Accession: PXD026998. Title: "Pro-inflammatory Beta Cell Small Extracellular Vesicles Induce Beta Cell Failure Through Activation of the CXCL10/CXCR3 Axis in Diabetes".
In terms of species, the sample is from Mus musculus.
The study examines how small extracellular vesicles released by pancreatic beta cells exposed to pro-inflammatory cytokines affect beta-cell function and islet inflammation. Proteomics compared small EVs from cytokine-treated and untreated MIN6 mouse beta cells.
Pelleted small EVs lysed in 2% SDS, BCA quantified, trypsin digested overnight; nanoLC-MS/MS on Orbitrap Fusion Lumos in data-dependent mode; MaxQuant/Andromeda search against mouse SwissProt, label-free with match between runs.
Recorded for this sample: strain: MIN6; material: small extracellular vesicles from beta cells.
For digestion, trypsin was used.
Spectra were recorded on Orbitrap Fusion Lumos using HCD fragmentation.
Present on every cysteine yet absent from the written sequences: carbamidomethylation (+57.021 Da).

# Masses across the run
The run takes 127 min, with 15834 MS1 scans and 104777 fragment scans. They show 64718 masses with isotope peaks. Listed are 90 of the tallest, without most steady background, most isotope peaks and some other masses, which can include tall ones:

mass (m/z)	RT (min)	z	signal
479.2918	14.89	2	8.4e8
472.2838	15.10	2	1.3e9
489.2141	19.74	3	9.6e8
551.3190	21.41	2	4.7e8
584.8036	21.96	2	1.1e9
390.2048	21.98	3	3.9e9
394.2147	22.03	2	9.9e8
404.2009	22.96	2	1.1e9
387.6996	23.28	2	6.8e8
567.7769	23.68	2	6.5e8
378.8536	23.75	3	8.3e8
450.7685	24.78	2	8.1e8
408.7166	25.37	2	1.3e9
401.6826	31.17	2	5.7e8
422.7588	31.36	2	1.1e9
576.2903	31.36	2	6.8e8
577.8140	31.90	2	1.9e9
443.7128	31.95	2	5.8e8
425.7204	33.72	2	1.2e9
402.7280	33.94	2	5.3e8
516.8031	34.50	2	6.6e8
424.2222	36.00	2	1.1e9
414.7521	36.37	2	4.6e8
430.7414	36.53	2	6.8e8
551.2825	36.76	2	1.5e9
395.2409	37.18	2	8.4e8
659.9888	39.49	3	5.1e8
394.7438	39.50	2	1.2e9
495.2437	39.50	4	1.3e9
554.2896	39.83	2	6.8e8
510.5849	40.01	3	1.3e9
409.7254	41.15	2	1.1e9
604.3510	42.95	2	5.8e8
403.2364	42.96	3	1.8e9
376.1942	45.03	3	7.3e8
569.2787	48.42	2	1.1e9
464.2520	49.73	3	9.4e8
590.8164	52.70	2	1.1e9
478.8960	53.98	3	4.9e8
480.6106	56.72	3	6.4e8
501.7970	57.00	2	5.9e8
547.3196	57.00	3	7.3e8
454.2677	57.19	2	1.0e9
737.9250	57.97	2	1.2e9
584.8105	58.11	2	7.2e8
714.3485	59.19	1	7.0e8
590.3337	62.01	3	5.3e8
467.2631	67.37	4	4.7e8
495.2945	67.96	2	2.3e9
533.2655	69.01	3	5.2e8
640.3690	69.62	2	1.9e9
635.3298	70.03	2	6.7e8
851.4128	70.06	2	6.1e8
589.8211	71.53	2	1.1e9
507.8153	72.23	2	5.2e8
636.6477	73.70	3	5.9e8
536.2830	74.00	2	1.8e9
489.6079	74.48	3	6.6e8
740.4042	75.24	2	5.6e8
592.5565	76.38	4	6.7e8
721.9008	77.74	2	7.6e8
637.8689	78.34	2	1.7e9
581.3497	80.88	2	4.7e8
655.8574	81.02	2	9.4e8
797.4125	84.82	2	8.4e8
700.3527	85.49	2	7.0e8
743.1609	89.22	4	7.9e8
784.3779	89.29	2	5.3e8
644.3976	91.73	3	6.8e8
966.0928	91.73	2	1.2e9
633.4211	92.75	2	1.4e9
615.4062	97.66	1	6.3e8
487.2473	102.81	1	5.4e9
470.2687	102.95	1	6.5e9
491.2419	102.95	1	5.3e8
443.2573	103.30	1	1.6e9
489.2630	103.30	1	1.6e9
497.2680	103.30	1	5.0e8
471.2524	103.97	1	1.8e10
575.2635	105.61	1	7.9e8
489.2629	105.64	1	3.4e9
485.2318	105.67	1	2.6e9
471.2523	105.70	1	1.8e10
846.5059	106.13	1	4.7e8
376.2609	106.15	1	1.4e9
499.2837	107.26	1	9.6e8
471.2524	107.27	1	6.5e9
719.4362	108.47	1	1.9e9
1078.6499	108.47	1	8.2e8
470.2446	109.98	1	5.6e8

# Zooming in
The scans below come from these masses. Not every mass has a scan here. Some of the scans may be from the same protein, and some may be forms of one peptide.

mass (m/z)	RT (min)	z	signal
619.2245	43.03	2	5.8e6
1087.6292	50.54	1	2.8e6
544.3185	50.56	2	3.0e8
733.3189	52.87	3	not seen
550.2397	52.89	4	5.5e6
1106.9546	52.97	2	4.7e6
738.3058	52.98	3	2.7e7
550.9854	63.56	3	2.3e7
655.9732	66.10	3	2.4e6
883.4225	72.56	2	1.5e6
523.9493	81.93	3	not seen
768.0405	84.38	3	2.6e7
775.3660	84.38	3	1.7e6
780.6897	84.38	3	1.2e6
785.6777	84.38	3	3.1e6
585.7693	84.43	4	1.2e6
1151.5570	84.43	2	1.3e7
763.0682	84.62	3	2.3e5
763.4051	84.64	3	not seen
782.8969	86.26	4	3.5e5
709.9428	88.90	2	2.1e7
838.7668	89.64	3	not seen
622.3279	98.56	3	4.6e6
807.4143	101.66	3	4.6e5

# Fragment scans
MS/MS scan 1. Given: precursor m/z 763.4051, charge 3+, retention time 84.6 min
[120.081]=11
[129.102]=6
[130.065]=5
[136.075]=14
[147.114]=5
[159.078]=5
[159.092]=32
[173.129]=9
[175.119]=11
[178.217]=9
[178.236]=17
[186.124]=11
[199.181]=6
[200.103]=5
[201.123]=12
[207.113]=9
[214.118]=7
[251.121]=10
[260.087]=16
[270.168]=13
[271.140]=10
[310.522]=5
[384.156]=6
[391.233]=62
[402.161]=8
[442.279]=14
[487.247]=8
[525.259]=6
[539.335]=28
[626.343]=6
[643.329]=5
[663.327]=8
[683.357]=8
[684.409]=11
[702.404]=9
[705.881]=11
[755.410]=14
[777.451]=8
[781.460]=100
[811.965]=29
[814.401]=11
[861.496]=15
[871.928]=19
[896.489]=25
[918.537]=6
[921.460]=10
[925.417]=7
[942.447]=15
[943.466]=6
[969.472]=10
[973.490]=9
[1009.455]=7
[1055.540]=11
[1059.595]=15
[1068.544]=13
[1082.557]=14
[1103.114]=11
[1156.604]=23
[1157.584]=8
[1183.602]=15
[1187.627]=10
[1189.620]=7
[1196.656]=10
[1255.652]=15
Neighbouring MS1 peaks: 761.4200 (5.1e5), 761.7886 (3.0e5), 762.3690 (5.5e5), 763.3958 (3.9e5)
Annotation: {"175.119": "y1 +R", "684.409": "y6", "781.460": "y7 +P", "391.233": "y7(2+)", "896.489": "y8 +D", "1082.557": "y9 +W", "1183.602": "y10 +T", "201.123": "b2 +VT", "973.490": "b10-H2O", "1187.627": "b12-H2O", "173.129": "a2", "159.092": "Imm-W"}
Proposed peptide: VTGLTTSTTELTWDPPVLAER picked at isotope +1
Certainty: fairly confident
Source protein: Receptor-type tyrosine-protein phosphatase F (Ptprf, A2A8L5)

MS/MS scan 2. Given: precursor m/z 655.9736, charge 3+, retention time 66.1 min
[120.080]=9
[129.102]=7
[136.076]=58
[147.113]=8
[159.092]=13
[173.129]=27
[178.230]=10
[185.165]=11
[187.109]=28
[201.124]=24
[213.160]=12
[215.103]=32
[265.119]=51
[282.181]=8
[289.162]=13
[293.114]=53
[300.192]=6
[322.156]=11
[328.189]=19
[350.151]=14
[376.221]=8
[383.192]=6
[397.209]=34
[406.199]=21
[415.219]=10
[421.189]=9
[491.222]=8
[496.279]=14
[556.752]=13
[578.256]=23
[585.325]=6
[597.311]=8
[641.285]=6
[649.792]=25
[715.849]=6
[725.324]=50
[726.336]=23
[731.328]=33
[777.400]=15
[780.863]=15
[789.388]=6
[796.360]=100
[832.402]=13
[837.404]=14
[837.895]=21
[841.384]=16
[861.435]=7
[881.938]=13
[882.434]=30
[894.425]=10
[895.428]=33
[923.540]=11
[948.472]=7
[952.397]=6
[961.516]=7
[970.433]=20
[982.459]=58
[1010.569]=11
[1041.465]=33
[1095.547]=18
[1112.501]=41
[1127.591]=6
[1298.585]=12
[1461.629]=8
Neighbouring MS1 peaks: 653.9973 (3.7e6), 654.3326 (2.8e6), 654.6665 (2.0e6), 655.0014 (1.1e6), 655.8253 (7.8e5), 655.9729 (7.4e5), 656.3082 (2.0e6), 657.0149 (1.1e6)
Annotation: {"147.113": "y1 +K", "597.311": "y5", "841.384": "y7 +DE", "421.189": "y7(2+)", "970.433": "y8 +E", "1041.465": "y9 +A", "1112.501": "y10 +A", "556.752": "y10(2+)", "1298.585": "y11 +W", "649.792": "y11(2+)", "1461.629": "y12 +Y", "731.328": "y12(2+)", "780.863": "y13(2+) +V", "837.404": "y14(2+) +L", "293.114": "b2 +YE", "406.199": "b3 +L", "129.102": "y1-H2O", "641.285": "y11-NH3(2+)", "265.119": "a2", "136.076": "Imm-Y", "159.092": "Imm-W"}
Proposed peptide: YELVYWAAEDEGQQHK
Certainty: confident
Source protein: Receptor-type tyrosine-protein phosphatase F (Ptprf, A2A8L5)
Probable co-eluting peptide: DVLSVAFSSDNR (2+), giving b2 215.103, y2 289.162, b3 328.189, b4 415.219, y4 491.222, y5 578.256, b6 585.325, y6 725.324, y7 796.360, y8 895.428, y9 982.459, y10 1095.547

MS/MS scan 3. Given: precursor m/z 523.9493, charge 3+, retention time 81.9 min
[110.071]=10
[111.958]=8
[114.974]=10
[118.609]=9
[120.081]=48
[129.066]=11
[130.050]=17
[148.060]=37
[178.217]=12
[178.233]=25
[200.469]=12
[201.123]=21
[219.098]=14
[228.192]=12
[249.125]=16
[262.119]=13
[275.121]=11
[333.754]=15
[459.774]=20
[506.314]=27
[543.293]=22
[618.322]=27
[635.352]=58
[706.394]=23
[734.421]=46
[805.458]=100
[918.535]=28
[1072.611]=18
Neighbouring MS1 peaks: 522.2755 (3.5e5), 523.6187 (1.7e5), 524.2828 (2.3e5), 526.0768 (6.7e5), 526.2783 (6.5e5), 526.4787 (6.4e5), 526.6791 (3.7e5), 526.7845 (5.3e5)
Annotation: {"148.060": "y1 +E", "219.098": "y2 +A", "506.314": "b5", "635.352": "b6 +E", "734.421": "b7 +V", "805.458": "b8 +A", "918.535": "b9 +L", "459.774": "b9(2+)", "130.050": "y1-H2O", "1072.611": "b11-H2O", "249.125": "int. TF", "262.119": "int. FN", "110.071": "Imm-H", "120.081": "Imm-F"}
Proposed peptide: VVHAVEVALATFNAE
Certainty: confident

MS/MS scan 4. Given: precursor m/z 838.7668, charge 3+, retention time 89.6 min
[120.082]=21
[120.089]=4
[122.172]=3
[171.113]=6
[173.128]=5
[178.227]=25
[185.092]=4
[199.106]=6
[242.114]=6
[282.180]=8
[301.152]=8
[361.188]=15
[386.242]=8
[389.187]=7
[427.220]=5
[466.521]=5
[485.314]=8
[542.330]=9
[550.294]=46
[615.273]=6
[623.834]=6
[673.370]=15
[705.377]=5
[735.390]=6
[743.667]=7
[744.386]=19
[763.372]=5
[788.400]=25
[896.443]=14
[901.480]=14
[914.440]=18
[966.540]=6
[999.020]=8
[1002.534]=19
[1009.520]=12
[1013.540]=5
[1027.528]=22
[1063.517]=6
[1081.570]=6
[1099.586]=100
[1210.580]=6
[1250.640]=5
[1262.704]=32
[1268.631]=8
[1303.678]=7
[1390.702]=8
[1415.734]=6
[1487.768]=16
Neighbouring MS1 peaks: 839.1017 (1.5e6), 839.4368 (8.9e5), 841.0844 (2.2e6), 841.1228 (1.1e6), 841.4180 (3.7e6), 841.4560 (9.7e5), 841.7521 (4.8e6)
Annotation: {"485.314": "y4", "542.330": "y5 +G", "673.370": "y6 +M", "788.400": "y7 +D", "901.480": "y8 +I", "1002.534": "y9 +T", "1099.586": "y10 +P", "550.294": "y10(2+)", "623.834": "y11(2+) +F", "1303.678": "y12 +G", "1390.702": "y13 +S", "1487.768": "y14 +P", "744.386": "y14(2+)", "914.440": "b8", "1027.528": "b9 +L", "1268.631": "b12 +PSG", "1081.570": "y10-H2O", "735.390": "y14-H2O(2+)", "282.180": "b3-H2O", "896.443": "b8-H2O", "1009.520": "b9-H2O", "1250.640": "b12-H2O", "173.128": "a2", "171.113": "int. PT-CO", "185.092": "int. PS", "199.106": "int. PT", "242.114": "int. PSG", "427.220": "int. PTID", "120.082": "Imm-F"}
Proposed peptide: LSVLEEDQLPSGFPTIDMGPQLK
Certainty: confident
Source protein: Receptor-type tyrosine-protein phosphatase F (Ptprf, A2A8L5)

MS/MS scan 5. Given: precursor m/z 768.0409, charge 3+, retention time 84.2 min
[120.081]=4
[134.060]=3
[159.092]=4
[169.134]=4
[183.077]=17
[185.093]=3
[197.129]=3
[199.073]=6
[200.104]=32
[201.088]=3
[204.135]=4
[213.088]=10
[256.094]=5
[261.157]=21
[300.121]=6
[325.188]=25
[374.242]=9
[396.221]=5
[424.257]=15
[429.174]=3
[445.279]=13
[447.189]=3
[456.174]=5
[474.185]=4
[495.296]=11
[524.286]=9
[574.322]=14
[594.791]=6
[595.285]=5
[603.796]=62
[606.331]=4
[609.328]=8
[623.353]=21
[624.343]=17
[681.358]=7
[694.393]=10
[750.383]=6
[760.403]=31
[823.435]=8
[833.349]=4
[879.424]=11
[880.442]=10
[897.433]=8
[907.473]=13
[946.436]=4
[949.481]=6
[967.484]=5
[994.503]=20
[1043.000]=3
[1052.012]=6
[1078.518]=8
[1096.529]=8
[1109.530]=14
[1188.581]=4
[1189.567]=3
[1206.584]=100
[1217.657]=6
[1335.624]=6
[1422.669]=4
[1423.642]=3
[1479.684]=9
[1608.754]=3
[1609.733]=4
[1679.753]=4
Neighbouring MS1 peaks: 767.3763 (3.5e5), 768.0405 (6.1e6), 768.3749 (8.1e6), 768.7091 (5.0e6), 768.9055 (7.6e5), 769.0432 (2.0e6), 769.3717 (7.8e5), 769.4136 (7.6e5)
Annotation: {"204.135": "y2 +GK", "261.157": "y3 +G", "374.242": "y4 +L", "445.279": "y5 +A", "574.322": "y6 +E", "760.403": "y7 +W", "907.473": "y8 +F", "994.503": "y9 +S", "1109.530": "y10 +D", "1206.584": "y11 +P", "603.796": "y11(2+)", "1335.624": "y12 +E", "1422.669": "y13 +S", "1479.684": "y14 +G", "1679.753": "y16 +AE", "1052.012": "y20(2+)", "200.104": "b2 +AQ", "396.221": "b4 +PV", "524.286": "b5 +Q", "623.353": "b6 +V", "694.393": "b7 +A", "823.435": "b8 +E", "967.484": "b10 +GS", "1096.529": "b11 +E", "1188.581": "y11-H2O", "1189.567": "y11-NH3", "594.791": "y11-H2O(2+)", "595.285": "y11-NH3(2+)", "1043.000": "y20-H2O(2+)", "183.077": "b2-NH3", "606.331": "b6-NH3", "949.481": "b10-H2O", "1078.518": "b11-H2O", "169.134": "int. PV-CO", "185.093": "int. PD-CO", "197.129": "int. PV", "201.088": "int. AE", "213.088": "int. PD", "300.121": "int. PDS", "325.188": "int. QPV", "424.257": "int. PVQV", "447.189": "int. PDSF", "495.296": "int. PVQVA", "120.081": "Imm-F", "159.092": "Imm-W"}
Proposed peptide: AQPVQVAEGSEPDSFWEALGGK
Certainty: confident

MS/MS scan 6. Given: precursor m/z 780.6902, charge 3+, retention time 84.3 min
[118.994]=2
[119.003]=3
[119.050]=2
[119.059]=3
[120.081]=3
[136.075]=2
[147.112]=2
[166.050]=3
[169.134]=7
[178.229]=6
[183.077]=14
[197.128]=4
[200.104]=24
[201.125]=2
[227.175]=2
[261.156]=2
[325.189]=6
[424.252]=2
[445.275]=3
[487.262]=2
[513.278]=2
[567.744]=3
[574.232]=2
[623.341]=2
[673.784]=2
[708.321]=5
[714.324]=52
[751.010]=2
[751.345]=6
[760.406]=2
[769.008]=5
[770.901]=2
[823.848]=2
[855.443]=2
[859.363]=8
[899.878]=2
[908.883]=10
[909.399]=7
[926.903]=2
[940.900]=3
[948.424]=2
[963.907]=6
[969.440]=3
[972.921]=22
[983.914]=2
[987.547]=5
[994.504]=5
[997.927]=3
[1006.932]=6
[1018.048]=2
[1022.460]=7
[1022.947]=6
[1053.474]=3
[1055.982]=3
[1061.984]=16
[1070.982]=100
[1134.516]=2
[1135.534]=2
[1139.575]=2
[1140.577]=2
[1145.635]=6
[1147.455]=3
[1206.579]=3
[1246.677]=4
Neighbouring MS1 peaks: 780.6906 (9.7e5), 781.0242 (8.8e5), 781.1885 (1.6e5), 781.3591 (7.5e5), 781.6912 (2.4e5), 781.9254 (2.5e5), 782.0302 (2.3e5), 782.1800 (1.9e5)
Relative to scan 5, this peptide measures about 37.95 Da heavier. Recurring here: that scan's b2, b6, y3, y5, y7 and y9. Shifted by that mass, divided by the ion's charge: that scan's y10 to 1147.455, y20(2+) to 1070.982.
Annotation: {"147.112": "y1 +K", "261.156": "y3 +GG", "445.275": "y5 +AL", "760.406": "y7 +WE", "994.504": "y9 +SF", "1147.455": "y10 +D(ca)", "574.232": "y10(2+)", "823.848": "y15(2+)", "859.363": "y16(2+) +A", "908.883": "y17(2+) +V", "972.921": "y18(2+) +Q", "1022.460": "y19(2+) +V", "1070.982": "y20(2+) +P", "714.324": "y20(3+)", "200.104": "b2 +AQ", "623.341": "b6", "899.878": "y17-H2O(2+)", "963.907": "y18-H2O(2+)", "1061.984": "y20-H2O(2+)", "183.077": "b2-NH3", "169.134": "int. PV-CO", "197.128": "int. PV", "325.189": "int. QPV", "120.081": "Imm-F"}
Proposed peptide: AQPVQVAEGSEPDSFWEALGGK + a calcium ion in place of two protons (+37.947 Da) (site open)
Certainty: fairly confident

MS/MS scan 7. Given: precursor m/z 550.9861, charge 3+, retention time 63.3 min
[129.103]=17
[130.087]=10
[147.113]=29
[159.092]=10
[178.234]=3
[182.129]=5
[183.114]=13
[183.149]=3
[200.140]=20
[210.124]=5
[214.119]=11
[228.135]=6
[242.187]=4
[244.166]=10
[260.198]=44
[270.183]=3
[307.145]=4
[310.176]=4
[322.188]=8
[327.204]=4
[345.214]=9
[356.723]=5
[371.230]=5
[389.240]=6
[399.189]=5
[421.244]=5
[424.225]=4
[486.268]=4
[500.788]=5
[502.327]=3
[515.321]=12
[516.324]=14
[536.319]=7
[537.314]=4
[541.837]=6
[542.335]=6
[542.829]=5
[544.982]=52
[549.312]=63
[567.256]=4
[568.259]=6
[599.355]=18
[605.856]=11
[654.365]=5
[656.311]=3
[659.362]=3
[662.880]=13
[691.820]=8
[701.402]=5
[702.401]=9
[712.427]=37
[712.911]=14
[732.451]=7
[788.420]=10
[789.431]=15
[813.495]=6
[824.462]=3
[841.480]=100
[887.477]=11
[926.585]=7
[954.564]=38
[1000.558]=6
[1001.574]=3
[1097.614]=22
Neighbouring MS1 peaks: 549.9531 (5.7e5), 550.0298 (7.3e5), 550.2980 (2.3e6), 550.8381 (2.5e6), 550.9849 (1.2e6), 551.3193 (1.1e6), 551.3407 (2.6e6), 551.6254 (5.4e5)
Annotation: {"147.113": "y1 +K", "307.145": "y2 +C", "659.362": "y5 +RPV", "788.420": "y6 +E", "887.477": "y7 +V", "1000.558": "y8 +L", "500.788": "y8(2+)", "1097.614": "y9 +P", "549.312": "y9(2+)", "605.856": "y10(2+) +L", "662.880": "y11(2+) +N", "228.135": "b2 +QV", "327.204": "b3 +V", "129.103": "y1-H2O", "130.087": "y1-NH3", "654.365": "y11-NH3(2+)", "210.124": "b2-H2O", "310.176": "b3-NH3", "424.225": "b4-NH3", "536.319": "b5-H2O", "200.140": "a2", "544.982": "precursor-H2O(3+)"}
Proposed peptide: QVVNLPLVERPVCK
Certainty: tentative
Competing matches: QVVNLPIVERPVCK (tentative)
The sequence fits with Ile and with Leu.

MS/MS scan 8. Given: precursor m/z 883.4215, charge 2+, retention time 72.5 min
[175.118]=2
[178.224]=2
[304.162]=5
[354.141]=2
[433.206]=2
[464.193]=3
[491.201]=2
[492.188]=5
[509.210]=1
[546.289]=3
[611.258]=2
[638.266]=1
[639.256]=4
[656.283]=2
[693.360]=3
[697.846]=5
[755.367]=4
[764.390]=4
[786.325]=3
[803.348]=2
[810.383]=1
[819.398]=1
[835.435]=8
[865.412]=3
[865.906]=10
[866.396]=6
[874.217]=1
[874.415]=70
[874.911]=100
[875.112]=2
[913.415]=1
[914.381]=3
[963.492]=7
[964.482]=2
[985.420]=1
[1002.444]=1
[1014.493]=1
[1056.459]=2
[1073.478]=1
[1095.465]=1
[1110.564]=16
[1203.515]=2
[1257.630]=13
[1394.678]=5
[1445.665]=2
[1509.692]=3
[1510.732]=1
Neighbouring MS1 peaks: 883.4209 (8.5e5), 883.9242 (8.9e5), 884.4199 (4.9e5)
Annotation: {"175.118": "y1 +R", "304.162": "y2 +E", "433.206": "y3 +E", "546.289": "y4 +L", "693.360": "y5 +F", "764.390": "y6 +A", "835.435": "y7 +A", "963.492": "y8 +Q", "1110.564": "y9 +F", "1257.630": "y10 +F", "1394.678": "y11 +H", "697.846": "y11(2+)", "1509.692": "y12 +D", "755.367": "y12(2+)", "819.398": "y13(2+) +Q", "509.210": "b4", "656.283": "b5 +F", "803.348": "b6 +F", "1002.444": "b8 +QA", "1073.478": "b9 +A", "810.383": "y13-H2O(2+)", "354.141": "b3-H2O", "491.201": "b4-H2O", "492.188": "b4-NH3", "638.266": "b5-H2O", "639.256": "b5-NH3", "786.325": "b6-NH3", "914.381": "b7-NH3", "985.420": "b8-NH3", "1056.459": "b9-NH3", "1203.515": "b10-NH3", "1445.665": "b12-NH3", "874.415": "precursor-H2O(2+)", "874.911": "precursor-NH3(2+)"}
Proposed peptide: QQDHFFQAAFLEER
Certainty: confident

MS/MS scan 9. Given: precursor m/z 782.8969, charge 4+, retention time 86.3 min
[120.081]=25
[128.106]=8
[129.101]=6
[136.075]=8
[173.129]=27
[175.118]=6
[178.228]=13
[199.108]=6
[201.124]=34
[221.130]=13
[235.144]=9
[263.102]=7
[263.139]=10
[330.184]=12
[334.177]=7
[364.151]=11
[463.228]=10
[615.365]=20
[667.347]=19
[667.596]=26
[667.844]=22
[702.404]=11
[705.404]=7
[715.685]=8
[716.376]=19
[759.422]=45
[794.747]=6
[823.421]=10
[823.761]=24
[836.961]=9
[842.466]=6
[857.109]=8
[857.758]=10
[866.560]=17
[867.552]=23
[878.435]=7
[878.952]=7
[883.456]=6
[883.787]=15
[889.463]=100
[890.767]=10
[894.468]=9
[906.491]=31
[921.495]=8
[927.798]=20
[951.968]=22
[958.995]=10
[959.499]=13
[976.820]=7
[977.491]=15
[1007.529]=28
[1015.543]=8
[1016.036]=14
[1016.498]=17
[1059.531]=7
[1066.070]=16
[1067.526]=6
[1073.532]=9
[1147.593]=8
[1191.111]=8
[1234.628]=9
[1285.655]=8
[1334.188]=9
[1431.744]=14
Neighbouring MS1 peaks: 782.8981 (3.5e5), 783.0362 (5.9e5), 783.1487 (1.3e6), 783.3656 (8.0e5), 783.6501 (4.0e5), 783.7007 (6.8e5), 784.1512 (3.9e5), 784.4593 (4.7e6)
Annotation: {"175.118": "y1 +R", "705.404": "y6", "842.466": "y7 +H", "667.844": "y11(2+)", "1431.744": "y12 +P", "716.376": "y12(2+)", "836.961": "y14(2+) +LK", "894.468": "y15(2+) +D", "958.995": "y16(2+) +E", "1015.543": "y17(2+) +L", "1066.070": "y18(2+) +T", "1147.593": "y19(2+) +Y", "1191.111": "y20(2+) +S", "1234.628": "y21(2+) +S", "823.421": "y21(3+)", "857.109": "y22(3+) +T", "889.463": "y23(3+) +P", "927.798": "y24(3+) +D", "976.820": "y25(3+) +F", "201.124": "b2 +VT", "463.228": "b4 +FD", "857.758": "b22(3+)", "330.184": "b3-H2O", "173.129": "a2", "199.108": "int. PT", "263.102": "int. FD", "364.151": "int. TFD", "120.081": "Imm-F", "136.075": "Imm-Y", "823.761": "y21(3+) isotope", "959.499": "y16(2+) isotope", "1016.036": "y17(2+) isotope"}
Proposed peptide: VTFDPTSSYTLEDLKPDTLYHFQLAAR
Certainty: confident
Source protein: Receptor-type tyrosine-protein phosphatase F (Ptprf, A2A8L5)
Probable co-eluting peptide: VYAAATEDMDCLTFGSPVLMR (3+), giving b2 263.139, b3 334.177, y5 615.365, y7 759.422, y8 906.491, y9 1007.529

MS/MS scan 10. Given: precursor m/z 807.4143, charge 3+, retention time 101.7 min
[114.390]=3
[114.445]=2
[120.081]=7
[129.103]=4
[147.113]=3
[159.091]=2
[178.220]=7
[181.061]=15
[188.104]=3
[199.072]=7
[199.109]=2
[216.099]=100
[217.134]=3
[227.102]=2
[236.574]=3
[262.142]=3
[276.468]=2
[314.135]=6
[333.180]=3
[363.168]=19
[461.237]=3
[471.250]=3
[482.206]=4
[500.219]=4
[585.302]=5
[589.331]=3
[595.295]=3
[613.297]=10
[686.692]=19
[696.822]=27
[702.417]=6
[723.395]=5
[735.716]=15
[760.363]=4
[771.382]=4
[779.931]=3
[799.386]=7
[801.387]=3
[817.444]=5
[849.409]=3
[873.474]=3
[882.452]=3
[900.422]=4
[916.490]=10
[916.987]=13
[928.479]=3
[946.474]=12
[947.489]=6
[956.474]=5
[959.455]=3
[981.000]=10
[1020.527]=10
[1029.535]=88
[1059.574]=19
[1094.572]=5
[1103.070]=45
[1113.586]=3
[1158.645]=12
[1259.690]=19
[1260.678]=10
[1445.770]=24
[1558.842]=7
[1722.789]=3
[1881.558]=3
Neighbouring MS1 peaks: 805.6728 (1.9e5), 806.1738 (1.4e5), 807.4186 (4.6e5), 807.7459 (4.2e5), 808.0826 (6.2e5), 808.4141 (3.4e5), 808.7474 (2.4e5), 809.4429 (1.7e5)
Annotation: {"147.113": "y1 +K", "262.142": "y2 +D", "333.180": "y3 +A", "461.237": "y4 +Q", "589.331": "y5 +K", "702.417": "y6 +L", "817.444": "y7 +D", "1059.574": "y9 +IE", "1158.645": "y10 +V", "1259.690": "y11 +T", "1445.770": "y12 +W", "723.395": "y12(2+)", "1558.842": "y13 +L", "779.931": "y13(2+)", "916.490": "y15(2+) +SW", "981.000": "y16(2+) +E", "1029.535": "y17(2+) +P", "686.692": "y17(3+)", "1103.070": "y18(2+) +F", "735.716": "y18(3+)", "216.099": "b2 +SQ", "363.168": "b3 +F", "129.103": "y1-H2O", "928.479": "y8-H2O", "1020.527": "y17-H2O(2+)", "199.072": "b2-NH3", "188.104": "a2", "199.109": "int. PE-CO", "227.102": "int. PE", "314.135": "int. PES", "471.250": "int. IEDL", "500.219": "int. PESW", "613.297": "int. PESWL", "799.386": "int. PESWLW", "120.081": "Imm-F", "159.091": "Imm-W", "916.987": "y15(2+) isotope"}
Proposed peptide: SQFPESWLWTVIEDLKQADK
Certainty: confident

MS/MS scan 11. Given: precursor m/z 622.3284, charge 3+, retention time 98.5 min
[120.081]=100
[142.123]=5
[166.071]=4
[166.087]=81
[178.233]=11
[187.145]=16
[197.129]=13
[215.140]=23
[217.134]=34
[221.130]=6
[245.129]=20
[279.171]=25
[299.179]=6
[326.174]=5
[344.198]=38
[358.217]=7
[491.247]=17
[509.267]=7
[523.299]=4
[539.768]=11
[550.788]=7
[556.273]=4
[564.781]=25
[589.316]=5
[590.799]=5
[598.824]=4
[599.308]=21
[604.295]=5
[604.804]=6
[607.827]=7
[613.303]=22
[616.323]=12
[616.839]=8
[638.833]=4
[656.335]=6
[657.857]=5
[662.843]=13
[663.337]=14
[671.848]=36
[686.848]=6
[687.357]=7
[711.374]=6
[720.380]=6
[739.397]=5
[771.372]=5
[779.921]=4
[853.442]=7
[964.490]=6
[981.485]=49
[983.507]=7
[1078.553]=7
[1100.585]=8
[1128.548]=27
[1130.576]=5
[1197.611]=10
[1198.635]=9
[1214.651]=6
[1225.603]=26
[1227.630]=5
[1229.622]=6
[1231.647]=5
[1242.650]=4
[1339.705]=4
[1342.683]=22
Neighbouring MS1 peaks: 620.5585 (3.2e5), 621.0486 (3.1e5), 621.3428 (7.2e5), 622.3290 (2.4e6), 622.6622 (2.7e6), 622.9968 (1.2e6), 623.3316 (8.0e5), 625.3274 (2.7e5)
Annotation: {"166.087": "y1 +F", "279.171": "y2 +L", "523.299": "y4 +PF", "215.140": "b2 +LT", "1100.585": "b9", "550.788": "b9(2+)", "1342.683": "b11 +NQ", "671.848": "b11(2+)", "720.380": "b12(2+) +P", "197.129": "b2-H2O", "344.198": "b3-H2O", "1197.611": "b10-NH3", "599.308": "b10-NH3(2+)", "662.843": "b11-H2O(2+)", "663.337": "b11-NH3(2+)", "711.374": "b12-H2O(2+)", "187.145": "a2", "616.323": "precursor-H2O(3+)", "217.134": "int. FP-CO", "245.129": "int. FP", "326.174": "int. PLD", "120.081": "Imm-F"}
Proposed peptide: LTFPLDYHLNQPFLF
Certainty: tentative
Competing matches: LTFPLDYHLNQPFIF (tentative)
The sequence fits with Ile and with Leu.

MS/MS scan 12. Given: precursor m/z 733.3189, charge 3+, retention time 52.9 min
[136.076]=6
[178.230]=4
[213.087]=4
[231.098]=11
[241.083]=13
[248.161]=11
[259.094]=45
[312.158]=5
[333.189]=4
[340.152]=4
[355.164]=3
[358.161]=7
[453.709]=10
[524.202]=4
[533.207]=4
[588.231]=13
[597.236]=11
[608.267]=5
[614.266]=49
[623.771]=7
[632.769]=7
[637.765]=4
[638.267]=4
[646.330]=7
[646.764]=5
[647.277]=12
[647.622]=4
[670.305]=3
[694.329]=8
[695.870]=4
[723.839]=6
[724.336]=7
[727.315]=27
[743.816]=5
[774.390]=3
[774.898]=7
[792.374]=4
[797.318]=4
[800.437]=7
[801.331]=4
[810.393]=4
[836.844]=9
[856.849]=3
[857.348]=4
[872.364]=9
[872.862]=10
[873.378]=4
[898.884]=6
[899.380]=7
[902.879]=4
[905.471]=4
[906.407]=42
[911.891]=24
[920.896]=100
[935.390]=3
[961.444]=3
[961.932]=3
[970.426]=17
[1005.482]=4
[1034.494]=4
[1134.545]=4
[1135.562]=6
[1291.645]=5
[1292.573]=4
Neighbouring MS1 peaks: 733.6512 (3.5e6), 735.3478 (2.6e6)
Annotation: {"248.161": "y2 +TK", "694.329": "y6", "906.407": "y8 +PD", "453.709": "y8(2+)", "1005.482": "y9 +V", "743.816": "y13(2+)", "801.331": "y14(2+) +D", "836.844": "y15(2+) +A", "872.364": "y16(2+) +A", "920.896": "y17(2+) +P", "614.266": "y17(3+)", "970.426": "y18(2+) +V", "259.094": "b2 +EE", "358.161": "b3 +V", "911.891": "y17-H2O(2+)", "961.444": "y18-H2O(2+)", "961.932": "y18-NH3(2+)", "241.083": "b2-H2O", "340.152": "b3-H2O", "231.098": "a2", "727.315": "precursor-H2O(3+)", "213.087": "int. PD", "312.158": "int. VPD", "355.164": "int. PAAD", "872.862": "y16(2+) isotope"}
Proposed peptide: EEVPAADLSDQVPDTESETK with a potassium ion in place of a proton (+37.956 Da); the site is not settled
Certainty: fairly confident

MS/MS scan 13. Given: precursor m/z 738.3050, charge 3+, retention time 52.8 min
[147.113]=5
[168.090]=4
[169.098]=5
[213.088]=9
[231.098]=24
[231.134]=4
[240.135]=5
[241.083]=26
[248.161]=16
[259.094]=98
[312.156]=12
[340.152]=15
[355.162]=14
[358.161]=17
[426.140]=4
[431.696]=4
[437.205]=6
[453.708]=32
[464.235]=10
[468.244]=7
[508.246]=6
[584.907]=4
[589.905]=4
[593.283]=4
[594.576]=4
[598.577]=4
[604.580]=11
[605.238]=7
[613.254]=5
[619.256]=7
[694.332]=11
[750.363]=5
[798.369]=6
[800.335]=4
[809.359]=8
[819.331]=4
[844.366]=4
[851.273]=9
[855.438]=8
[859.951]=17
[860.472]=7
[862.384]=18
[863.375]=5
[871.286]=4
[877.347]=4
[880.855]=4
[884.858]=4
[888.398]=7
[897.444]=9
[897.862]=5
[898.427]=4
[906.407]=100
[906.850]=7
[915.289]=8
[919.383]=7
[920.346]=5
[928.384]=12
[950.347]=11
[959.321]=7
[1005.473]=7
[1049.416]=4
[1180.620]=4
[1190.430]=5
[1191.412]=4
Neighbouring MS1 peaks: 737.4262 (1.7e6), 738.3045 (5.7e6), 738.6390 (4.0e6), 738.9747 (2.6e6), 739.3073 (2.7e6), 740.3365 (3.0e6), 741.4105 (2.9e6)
Against scan 12, this peptide measures about 14.96 Da heavier. Recurring here: scan 12's b2, b3, y2, y6, y8, y8(2+) and y9. Shifted by that mass, divided by the ion's charge: scan 12's y17(2+) to 928.384, y17(3+) to 619.256.
Annotation: {"147.113": "y1 +K", "248.161": "y2 +T", "464.235": "y4 +SE", "593.283": "y5 +E", "694.332": "y6 +T", "809.359": "y7 +D", "906.407": "y8 +P", "453.708": "y8(2+)", "1005.473": "y9 +V", "928.384": "y17(2+)", "619.256": "y17(3+)", "259.094": "b2 +EE", "358.161": "b3 +V", "231.134": "y2-NH3", "888.398": "y8-H2O", "919.383": "y17-H2O(2+)", "241.083": "b2-H2O", "340.152": "b3-H2O", "437.205": "b4-H2O", "508.246": "b5-H2O", "1190.430": "b11-H2O", "1191.412": "b11-NH3", "231.098": "a2", "169.098": "int. PA", "213.088": "int. PD", "240.135": "int. PAA", "312.156": "int. VPD"}
Proposed peptide: EEVPAADLSDQVPDTESETK with an iron(III) ion in place of three protons (+52.911 Da); the site is not settled
Certainty: fairly confident

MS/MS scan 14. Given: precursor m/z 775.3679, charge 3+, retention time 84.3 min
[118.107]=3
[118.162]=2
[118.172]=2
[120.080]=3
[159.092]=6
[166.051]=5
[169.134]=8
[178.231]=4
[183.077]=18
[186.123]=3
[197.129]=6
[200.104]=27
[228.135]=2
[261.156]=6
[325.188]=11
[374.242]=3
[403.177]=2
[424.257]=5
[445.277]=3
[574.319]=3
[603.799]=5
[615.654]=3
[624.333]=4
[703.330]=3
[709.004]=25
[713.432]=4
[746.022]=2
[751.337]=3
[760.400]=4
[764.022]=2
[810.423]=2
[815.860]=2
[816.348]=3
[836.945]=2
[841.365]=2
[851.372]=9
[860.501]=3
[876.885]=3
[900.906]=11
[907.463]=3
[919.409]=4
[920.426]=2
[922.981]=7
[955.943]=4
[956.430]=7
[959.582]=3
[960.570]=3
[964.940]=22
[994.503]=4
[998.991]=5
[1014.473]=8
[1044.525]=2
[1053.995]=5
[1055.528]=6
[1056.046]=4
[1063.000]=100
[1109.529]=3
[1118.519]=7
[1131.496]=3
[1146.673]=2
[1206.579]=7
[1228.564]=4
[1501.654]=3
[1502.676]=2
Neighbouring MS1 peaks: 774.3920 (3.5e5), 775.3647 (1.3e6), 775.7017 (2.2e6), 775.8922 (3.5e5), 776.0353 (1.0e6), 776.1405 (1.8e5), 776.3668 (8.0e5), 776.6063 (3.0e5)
Compared with scan 5, this peptide measures about 21.98 Da heavier. The peaks in common include that scan's b2, y3, y4, y5, y6, y7, y8 and y9. Moved by the same mass, divided by the ion's charge: scan 5's y10 to 1131.496, y11 to 1228.564, y14 to 1501.654, y20(2+) to 1063.000.
Annotation: {"261.156": "y3 +GGK", "374.242": "y4 +L", "445.277": "y5 +A", "574.319": "y6 +E", "760.400": "y7 +W", "907.463": "y8 +F", "994.503": "y9 +S", "1131.496": "y10 +D(na)", "1228.564": "y11 +P", "1501.654": "y14 +GSE", "751.337": "y14(2+)", "815.860": "y15(2+) +E", "851.372": "y16(2+) +A", "900.906": "y17(2+) +V", "964.940": "y18(2+) +Q", "1014.473": "y19(2+) +V", "1063.000": "y20(2+) +P", "709.004": "y20(3+)", "200.104": "b2 +AQ", "186.123": "y2-H2O", "955.943": "y18-H2O(2+)", "956.430": "y18-NH3(2+)", "1053.995": "y20-H2O(2+)", "1118.519": "y21-NH3(2+)", "183.077": "b2-NH3", "169.134": "int. PV-CO", "197.129": "int. PV", "228.135": "int. VQ", "325.188": "int. QPV", "424.257": "int. PVQV", "624.333": "int. PVQVAE", "120.080": "Imm-F", "159.092": "Imm-W"}
Proposed peptide: AQPVQVAEGSEPDSFWEALGGK with a sodium ion in place of a proton (+21.982 Da); the site is not settled
Certainty: fairly confident

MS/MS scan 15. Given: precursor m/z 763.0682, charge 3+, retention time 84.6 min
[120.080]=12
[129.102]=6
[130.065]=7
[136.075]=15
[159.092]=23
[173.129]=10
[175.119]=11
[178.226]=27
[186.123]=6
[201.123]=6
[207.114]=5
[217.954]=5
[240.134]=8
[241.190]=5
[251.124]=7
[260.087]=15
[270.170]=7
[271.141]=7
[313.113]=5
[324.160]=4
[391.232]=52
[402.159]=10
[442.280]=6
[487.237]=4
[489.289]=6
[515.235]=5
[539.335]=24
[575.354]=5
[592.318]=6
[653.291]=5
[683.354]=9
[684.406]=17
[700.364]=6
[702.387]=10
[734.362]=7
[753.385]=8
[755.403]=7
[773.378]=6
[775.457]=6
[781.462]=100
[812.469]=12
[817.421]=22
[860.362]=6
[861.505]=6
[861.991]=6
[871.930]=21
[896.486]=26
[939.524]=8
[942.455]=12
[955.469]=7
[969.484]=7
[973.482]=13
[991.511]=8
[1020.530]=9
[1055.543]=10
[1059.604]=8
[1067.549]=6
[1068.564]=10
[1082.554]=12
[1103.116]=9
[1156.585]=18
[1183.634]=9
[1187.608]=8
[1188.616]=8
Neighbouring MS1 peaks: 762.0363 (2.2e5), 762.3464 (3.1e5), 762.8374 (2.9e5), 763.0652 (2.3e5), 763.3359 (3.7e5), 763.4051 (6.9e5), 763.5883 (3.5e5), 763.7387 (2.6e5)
Annotation: {"175.119": "y1 +R", "684.406": "y6", "781.462": "y7 +P", "391.232": "y7(2+)", "896.486": "y8 +D", "1082.554": "y9 +W", "1183.634": "y10 +T", "592.318": "y10(2+)", "201.123": "b2 +VT", "991.511": "b10", "240.134": "b3-H2O", "973.482": "b10-H2O", "1187.608": "b12-H2O", "173.129": "a2", "159.092": "Imm-W", "1188.616": "b12-H2O isotope"}
Proposed peptide: VTGLTTSTTELTWDPPVLAER
Certainty: fairly confident
Source protein: Receptor-type tyrosine-protein phosphatase F (Ptprf, A2A8L5)

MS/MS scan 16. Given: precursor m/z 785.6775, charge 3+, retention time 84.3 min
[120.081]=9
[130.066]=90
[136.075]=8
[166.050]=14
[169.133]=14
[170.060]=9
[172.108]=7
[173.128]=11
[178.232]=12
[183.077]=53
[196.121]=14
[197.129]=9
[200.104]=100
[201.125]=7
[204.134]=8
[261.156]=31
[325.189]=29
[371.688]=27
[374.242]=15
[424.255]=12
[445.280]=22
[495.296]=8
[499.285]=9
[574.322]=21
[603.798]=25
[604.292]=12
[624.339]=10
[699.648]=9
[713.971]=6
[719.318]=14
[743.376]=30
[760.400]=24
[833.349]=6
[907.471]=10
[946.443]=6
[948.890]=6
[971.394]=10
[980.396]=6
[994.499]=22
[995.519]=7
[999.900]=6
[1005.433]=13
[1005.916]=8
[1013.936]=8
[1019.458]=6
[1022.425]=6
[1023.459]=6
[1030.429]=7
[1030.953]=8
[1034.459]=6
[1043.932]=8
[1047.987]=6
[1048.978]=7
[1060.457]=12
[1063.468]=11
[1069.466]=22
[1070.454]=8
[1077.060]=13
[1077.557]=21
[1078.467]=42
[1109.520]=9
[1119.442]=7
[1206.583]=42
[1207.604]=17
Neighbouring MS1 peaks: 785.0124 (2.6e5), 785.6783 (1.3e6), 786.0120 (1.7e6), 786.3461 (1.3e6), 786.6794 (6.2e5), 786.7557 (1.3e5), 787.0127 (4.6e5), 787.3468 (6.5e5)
Against scan 5, this peptide measures about 52.91 Da heavier. The peaks in common include that scan's y5, y6, y7, y8, y9, y10, y11 and y11(2+). Shifted by that mass, divided by the ion's charge: that scan's y20(2+) to 1078.467.
Annotation: {"204.134": "y2 +GK", "261.156": "y3 +G", "374.242": "y4 +L", "445.280": "y5 +A", "574.322": "y6 +E", "760.400": "y7 +W", "907.471": "y8 +F", "994.499": "y9 +S", "1109.520": "y10 +D", "1206.583": "y11 +P", "603.798": "y11(2+)", "980.396": "y18(2+)", "1078.467": "y20(2+) +PV", "200.104": "b2 +AQ", "743.376": "y7-NH3", "971.394": "y18-H2O(2+)", "1069.466": "y20-H2O(2+)", "183.077": "b2-NH3", "172.108": "a2", "169.133": "int. PV-CO", "197.129": "int. PV", "325.189": "int. QPV", "424.255": "int. PVQV", "495.296": "int. PVQVA", "120.081": "Imm-F"}
Proposed peptide: AQPVQVAEGSEPDSFWEALGGK with an iron(III) ion in place of three protons (+52.911 Da) (unlocalised)
Certainty: fairly confident

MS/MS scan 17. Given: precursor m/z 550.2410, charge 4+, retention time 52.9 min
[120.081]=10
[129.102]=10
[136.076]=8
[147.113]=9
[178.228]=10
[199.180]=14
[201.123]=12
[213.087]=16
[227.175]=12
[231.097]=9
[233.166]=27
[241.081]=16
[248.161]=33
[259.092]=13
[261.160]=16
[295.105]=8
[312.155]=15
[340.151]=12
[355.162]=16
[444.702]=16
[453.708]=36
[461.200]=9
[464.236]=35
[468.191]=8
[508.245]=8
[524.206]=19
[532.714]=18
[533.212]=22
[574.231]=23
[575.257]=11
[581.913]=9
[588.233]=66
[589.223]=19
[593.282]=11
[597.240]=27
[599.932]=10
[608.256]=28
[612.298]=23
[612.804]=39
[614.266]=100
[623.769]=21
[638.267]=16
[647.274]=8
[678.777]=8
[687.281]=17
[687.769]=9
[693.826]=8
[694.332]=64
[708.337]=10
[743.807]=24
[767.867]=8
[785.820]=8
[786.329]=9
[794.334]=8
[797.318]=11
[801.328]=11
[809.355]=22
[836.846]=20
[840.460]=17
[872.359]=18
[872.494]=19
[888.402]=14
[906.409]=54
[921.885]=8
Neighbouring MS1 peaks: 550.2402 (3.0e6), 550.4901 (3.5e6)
The same neutral mass as scan 12, at another charge and at about the same time. The peaks in common include scan 12's y2, y6, y8, y8(2+), y13(2+), y14(2+), y15(2+) and y16(2+).
Annotation: {"147.113": "y1 +K", "248.161": "y2 +T", "464.236": "y4 +SE", "593.282": "y5 +E", "694.332": "y6 +T", "809.355": "y7 +D", "906.409": "y8 +P", "453.708": "y8(2+)", "687.281": "y12(2+)", "743.807": "y13(2+) +L", "801.328": "y14(2+) +D", "836.846": "y15(2+) +A", "872.359": "y16(2+) +A", "259.092": "b2 +EE", "129.102": "y1-H2O", "575.257": "y5-H2O", "888.402": "y8-H2O", "444.702": "y8-H2O(2+)", "678.777": "y12-NH3(2+)", "241.081": "b2-H2O", "340.151": "b3-H2O", "508.245": "b5-H2O", "231.097": "a2", "312.155": "int. VPD", "355.162": "int. PAAD"}
Proposed peptide: EEVPAADLSDQVPDTESETK with a potassium ion in place of a proton (+37.956 Da) (unlocalised)
Certainty: fairly confident

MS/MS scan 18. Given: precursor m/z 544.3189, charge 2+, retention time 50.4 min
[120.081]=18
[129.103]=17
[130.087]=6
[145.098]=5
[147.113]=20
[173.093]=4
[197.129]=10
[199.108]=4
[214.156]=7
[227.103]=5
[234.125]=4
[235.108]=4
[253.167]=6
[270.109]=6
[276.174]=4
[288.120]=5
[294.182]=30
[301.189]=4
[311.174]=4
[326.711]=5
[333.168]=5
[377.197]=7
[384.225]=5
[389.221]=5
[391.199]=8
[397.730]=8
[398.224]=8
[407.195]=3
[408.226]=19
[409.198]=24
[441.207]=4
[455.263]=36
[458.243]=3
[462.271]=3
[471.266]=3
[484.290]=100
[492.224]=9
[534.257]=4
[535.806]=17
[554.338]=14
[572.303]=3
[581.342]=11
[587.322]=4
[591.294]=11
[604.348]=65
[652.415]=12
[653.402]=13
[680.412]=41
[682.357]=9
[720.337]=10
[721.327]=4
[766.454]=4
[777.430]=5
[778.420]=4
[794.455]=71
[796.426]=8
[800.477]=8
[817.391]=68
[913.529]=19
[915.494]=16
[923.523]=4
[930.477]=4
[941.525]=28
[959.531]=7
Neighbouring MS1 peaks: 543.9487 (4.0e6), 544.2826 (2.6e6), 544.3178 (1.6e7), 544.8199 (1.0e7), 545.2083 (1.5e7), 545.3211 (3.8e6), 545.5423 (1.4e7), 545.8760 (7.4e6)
Annotation: {"147.113": "y1 +K", "294.182": "y2 +F", "408.226": "y3 +N", "604.348": "y5 +PV", "484.290": "b4", "581.342": "b5 +P", "680.412": "b6 +V", "794.455": "b7 +N", "397.730": "b7(2+)", "941.525": "b8 +F", "471.266": "b8(2+)", "129.103": "y1-H2O", "130.087": "y1-NH3", "276.174": "y2-H2O", "391.199": "y3-NH3", "587.322": "y5-NH3", "253.167": "b2-NH3", "777.430": "b7-NH3", "389.221": "b7-NH3(2+)", "652.415": "a6", "913.529": "a8", "535.806": "precursor-NH3(2+)", "197.129": "int. PV", "311.174": "int. PVN", "458.243": "int. PVNF", "120.081": "Imm-F"}
Proposed peptide: LRVDPVNFK
Certainty: confident
Probable co-eluting peptide: ATDFVVPGPGK (2+), giving b2 173.093, b3 288.120, y3 301.189, y5 455.263, b5 534.257, y7 653.402, y9 915.494

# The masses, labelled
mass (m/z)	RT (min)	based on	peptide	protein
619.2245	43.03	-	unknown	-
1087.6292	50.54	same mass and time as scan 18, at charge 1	LRVDPVNFK	-
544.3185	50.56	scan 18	LRVDPVNFK	-
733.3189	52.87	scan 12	EEVPAADLSDQVPDTESETK and a potassium ion in place of a proton (+37.956 Da), position not fixed by the fragments	-
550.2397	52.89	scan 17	EEVPAADLSDQVPDTESETK + a potassium ion in place of a proton (+37.956 Da) (site open)	-
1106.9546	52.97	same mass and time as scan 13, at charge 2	EEVPAADLSDQVPDTESETK and an iron(III) ion in place of three protons (+52.911 Da), position not fixed by the fragments	-
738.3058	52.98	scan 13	EEVPAADLSDQVPDTESETK plus an iron(III) ion in place of three protons (+52.911 Da), site not determined	-
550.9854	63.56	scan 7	QVVNLPLVERPVCK (I or L uncertain)	-
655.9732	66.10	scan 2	YELVYWAAEDEGQQHK	Ptprf
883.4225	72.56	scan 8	QQDHFFQAAFLEER	-
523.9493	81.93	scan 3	VVHAVEVALATFNAE	-
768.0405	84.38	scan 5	AQPVQVAEGSEPDSFWEALGGK	-
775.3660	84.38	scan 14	AQPVQVAEGSEPDSFWEALGGK plus a sodium ion in place of a proton (+21.982 Da), site not determined	-
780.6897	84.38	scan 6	AQPVQVAEGSEPDSFWEALGGK with a calcium ion in place of two protons (+37.947 Da); the site is not settled	-
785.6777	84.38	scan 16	AQPVQVAEGSEPDSFWEALGGK, carrying an iron(III) ion in place of three protons (+52.911 Da) at an undetermined site	-
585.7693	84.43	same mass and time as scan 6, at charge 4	AQPVQVAEGSEPDSFWEALGGK with a calcium ion in place of two protons (+37.947 Da) (unlocalised)	-
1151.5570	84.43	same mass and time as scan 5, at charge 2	AQPVQVAEGSEPDSFWEALGGK	-
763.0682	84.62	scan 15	VTGLTTSTTELTWDPPVLAER	Ptprf
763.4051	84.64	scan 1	VTGLTTSTTELTWDPPVLAER picked at isotope +1	Ptprf
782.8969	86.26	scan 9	VTFDPTSSYTLEDLKPDTLYHFQLAAR	Ptprf
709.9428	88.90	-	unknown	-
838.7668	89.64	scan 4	LSVLEEDQLPSGFPTIDMGPQLK	Ptprf
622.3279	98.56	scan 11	LTFPLDYHLNQPFLF (I or L uncertain)	-
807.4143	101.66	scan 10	SQFPESWLWTVIEDLKQADK	-

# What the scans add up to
- Scans 1, 2, 4, 9 and 15: 4 peptides of Receptor-type tyrosine-protein phosphatase F (Ptprf, A2A8L5). These scans cover residues 122-144, 543-585 and 915-935 of its 1898 residues.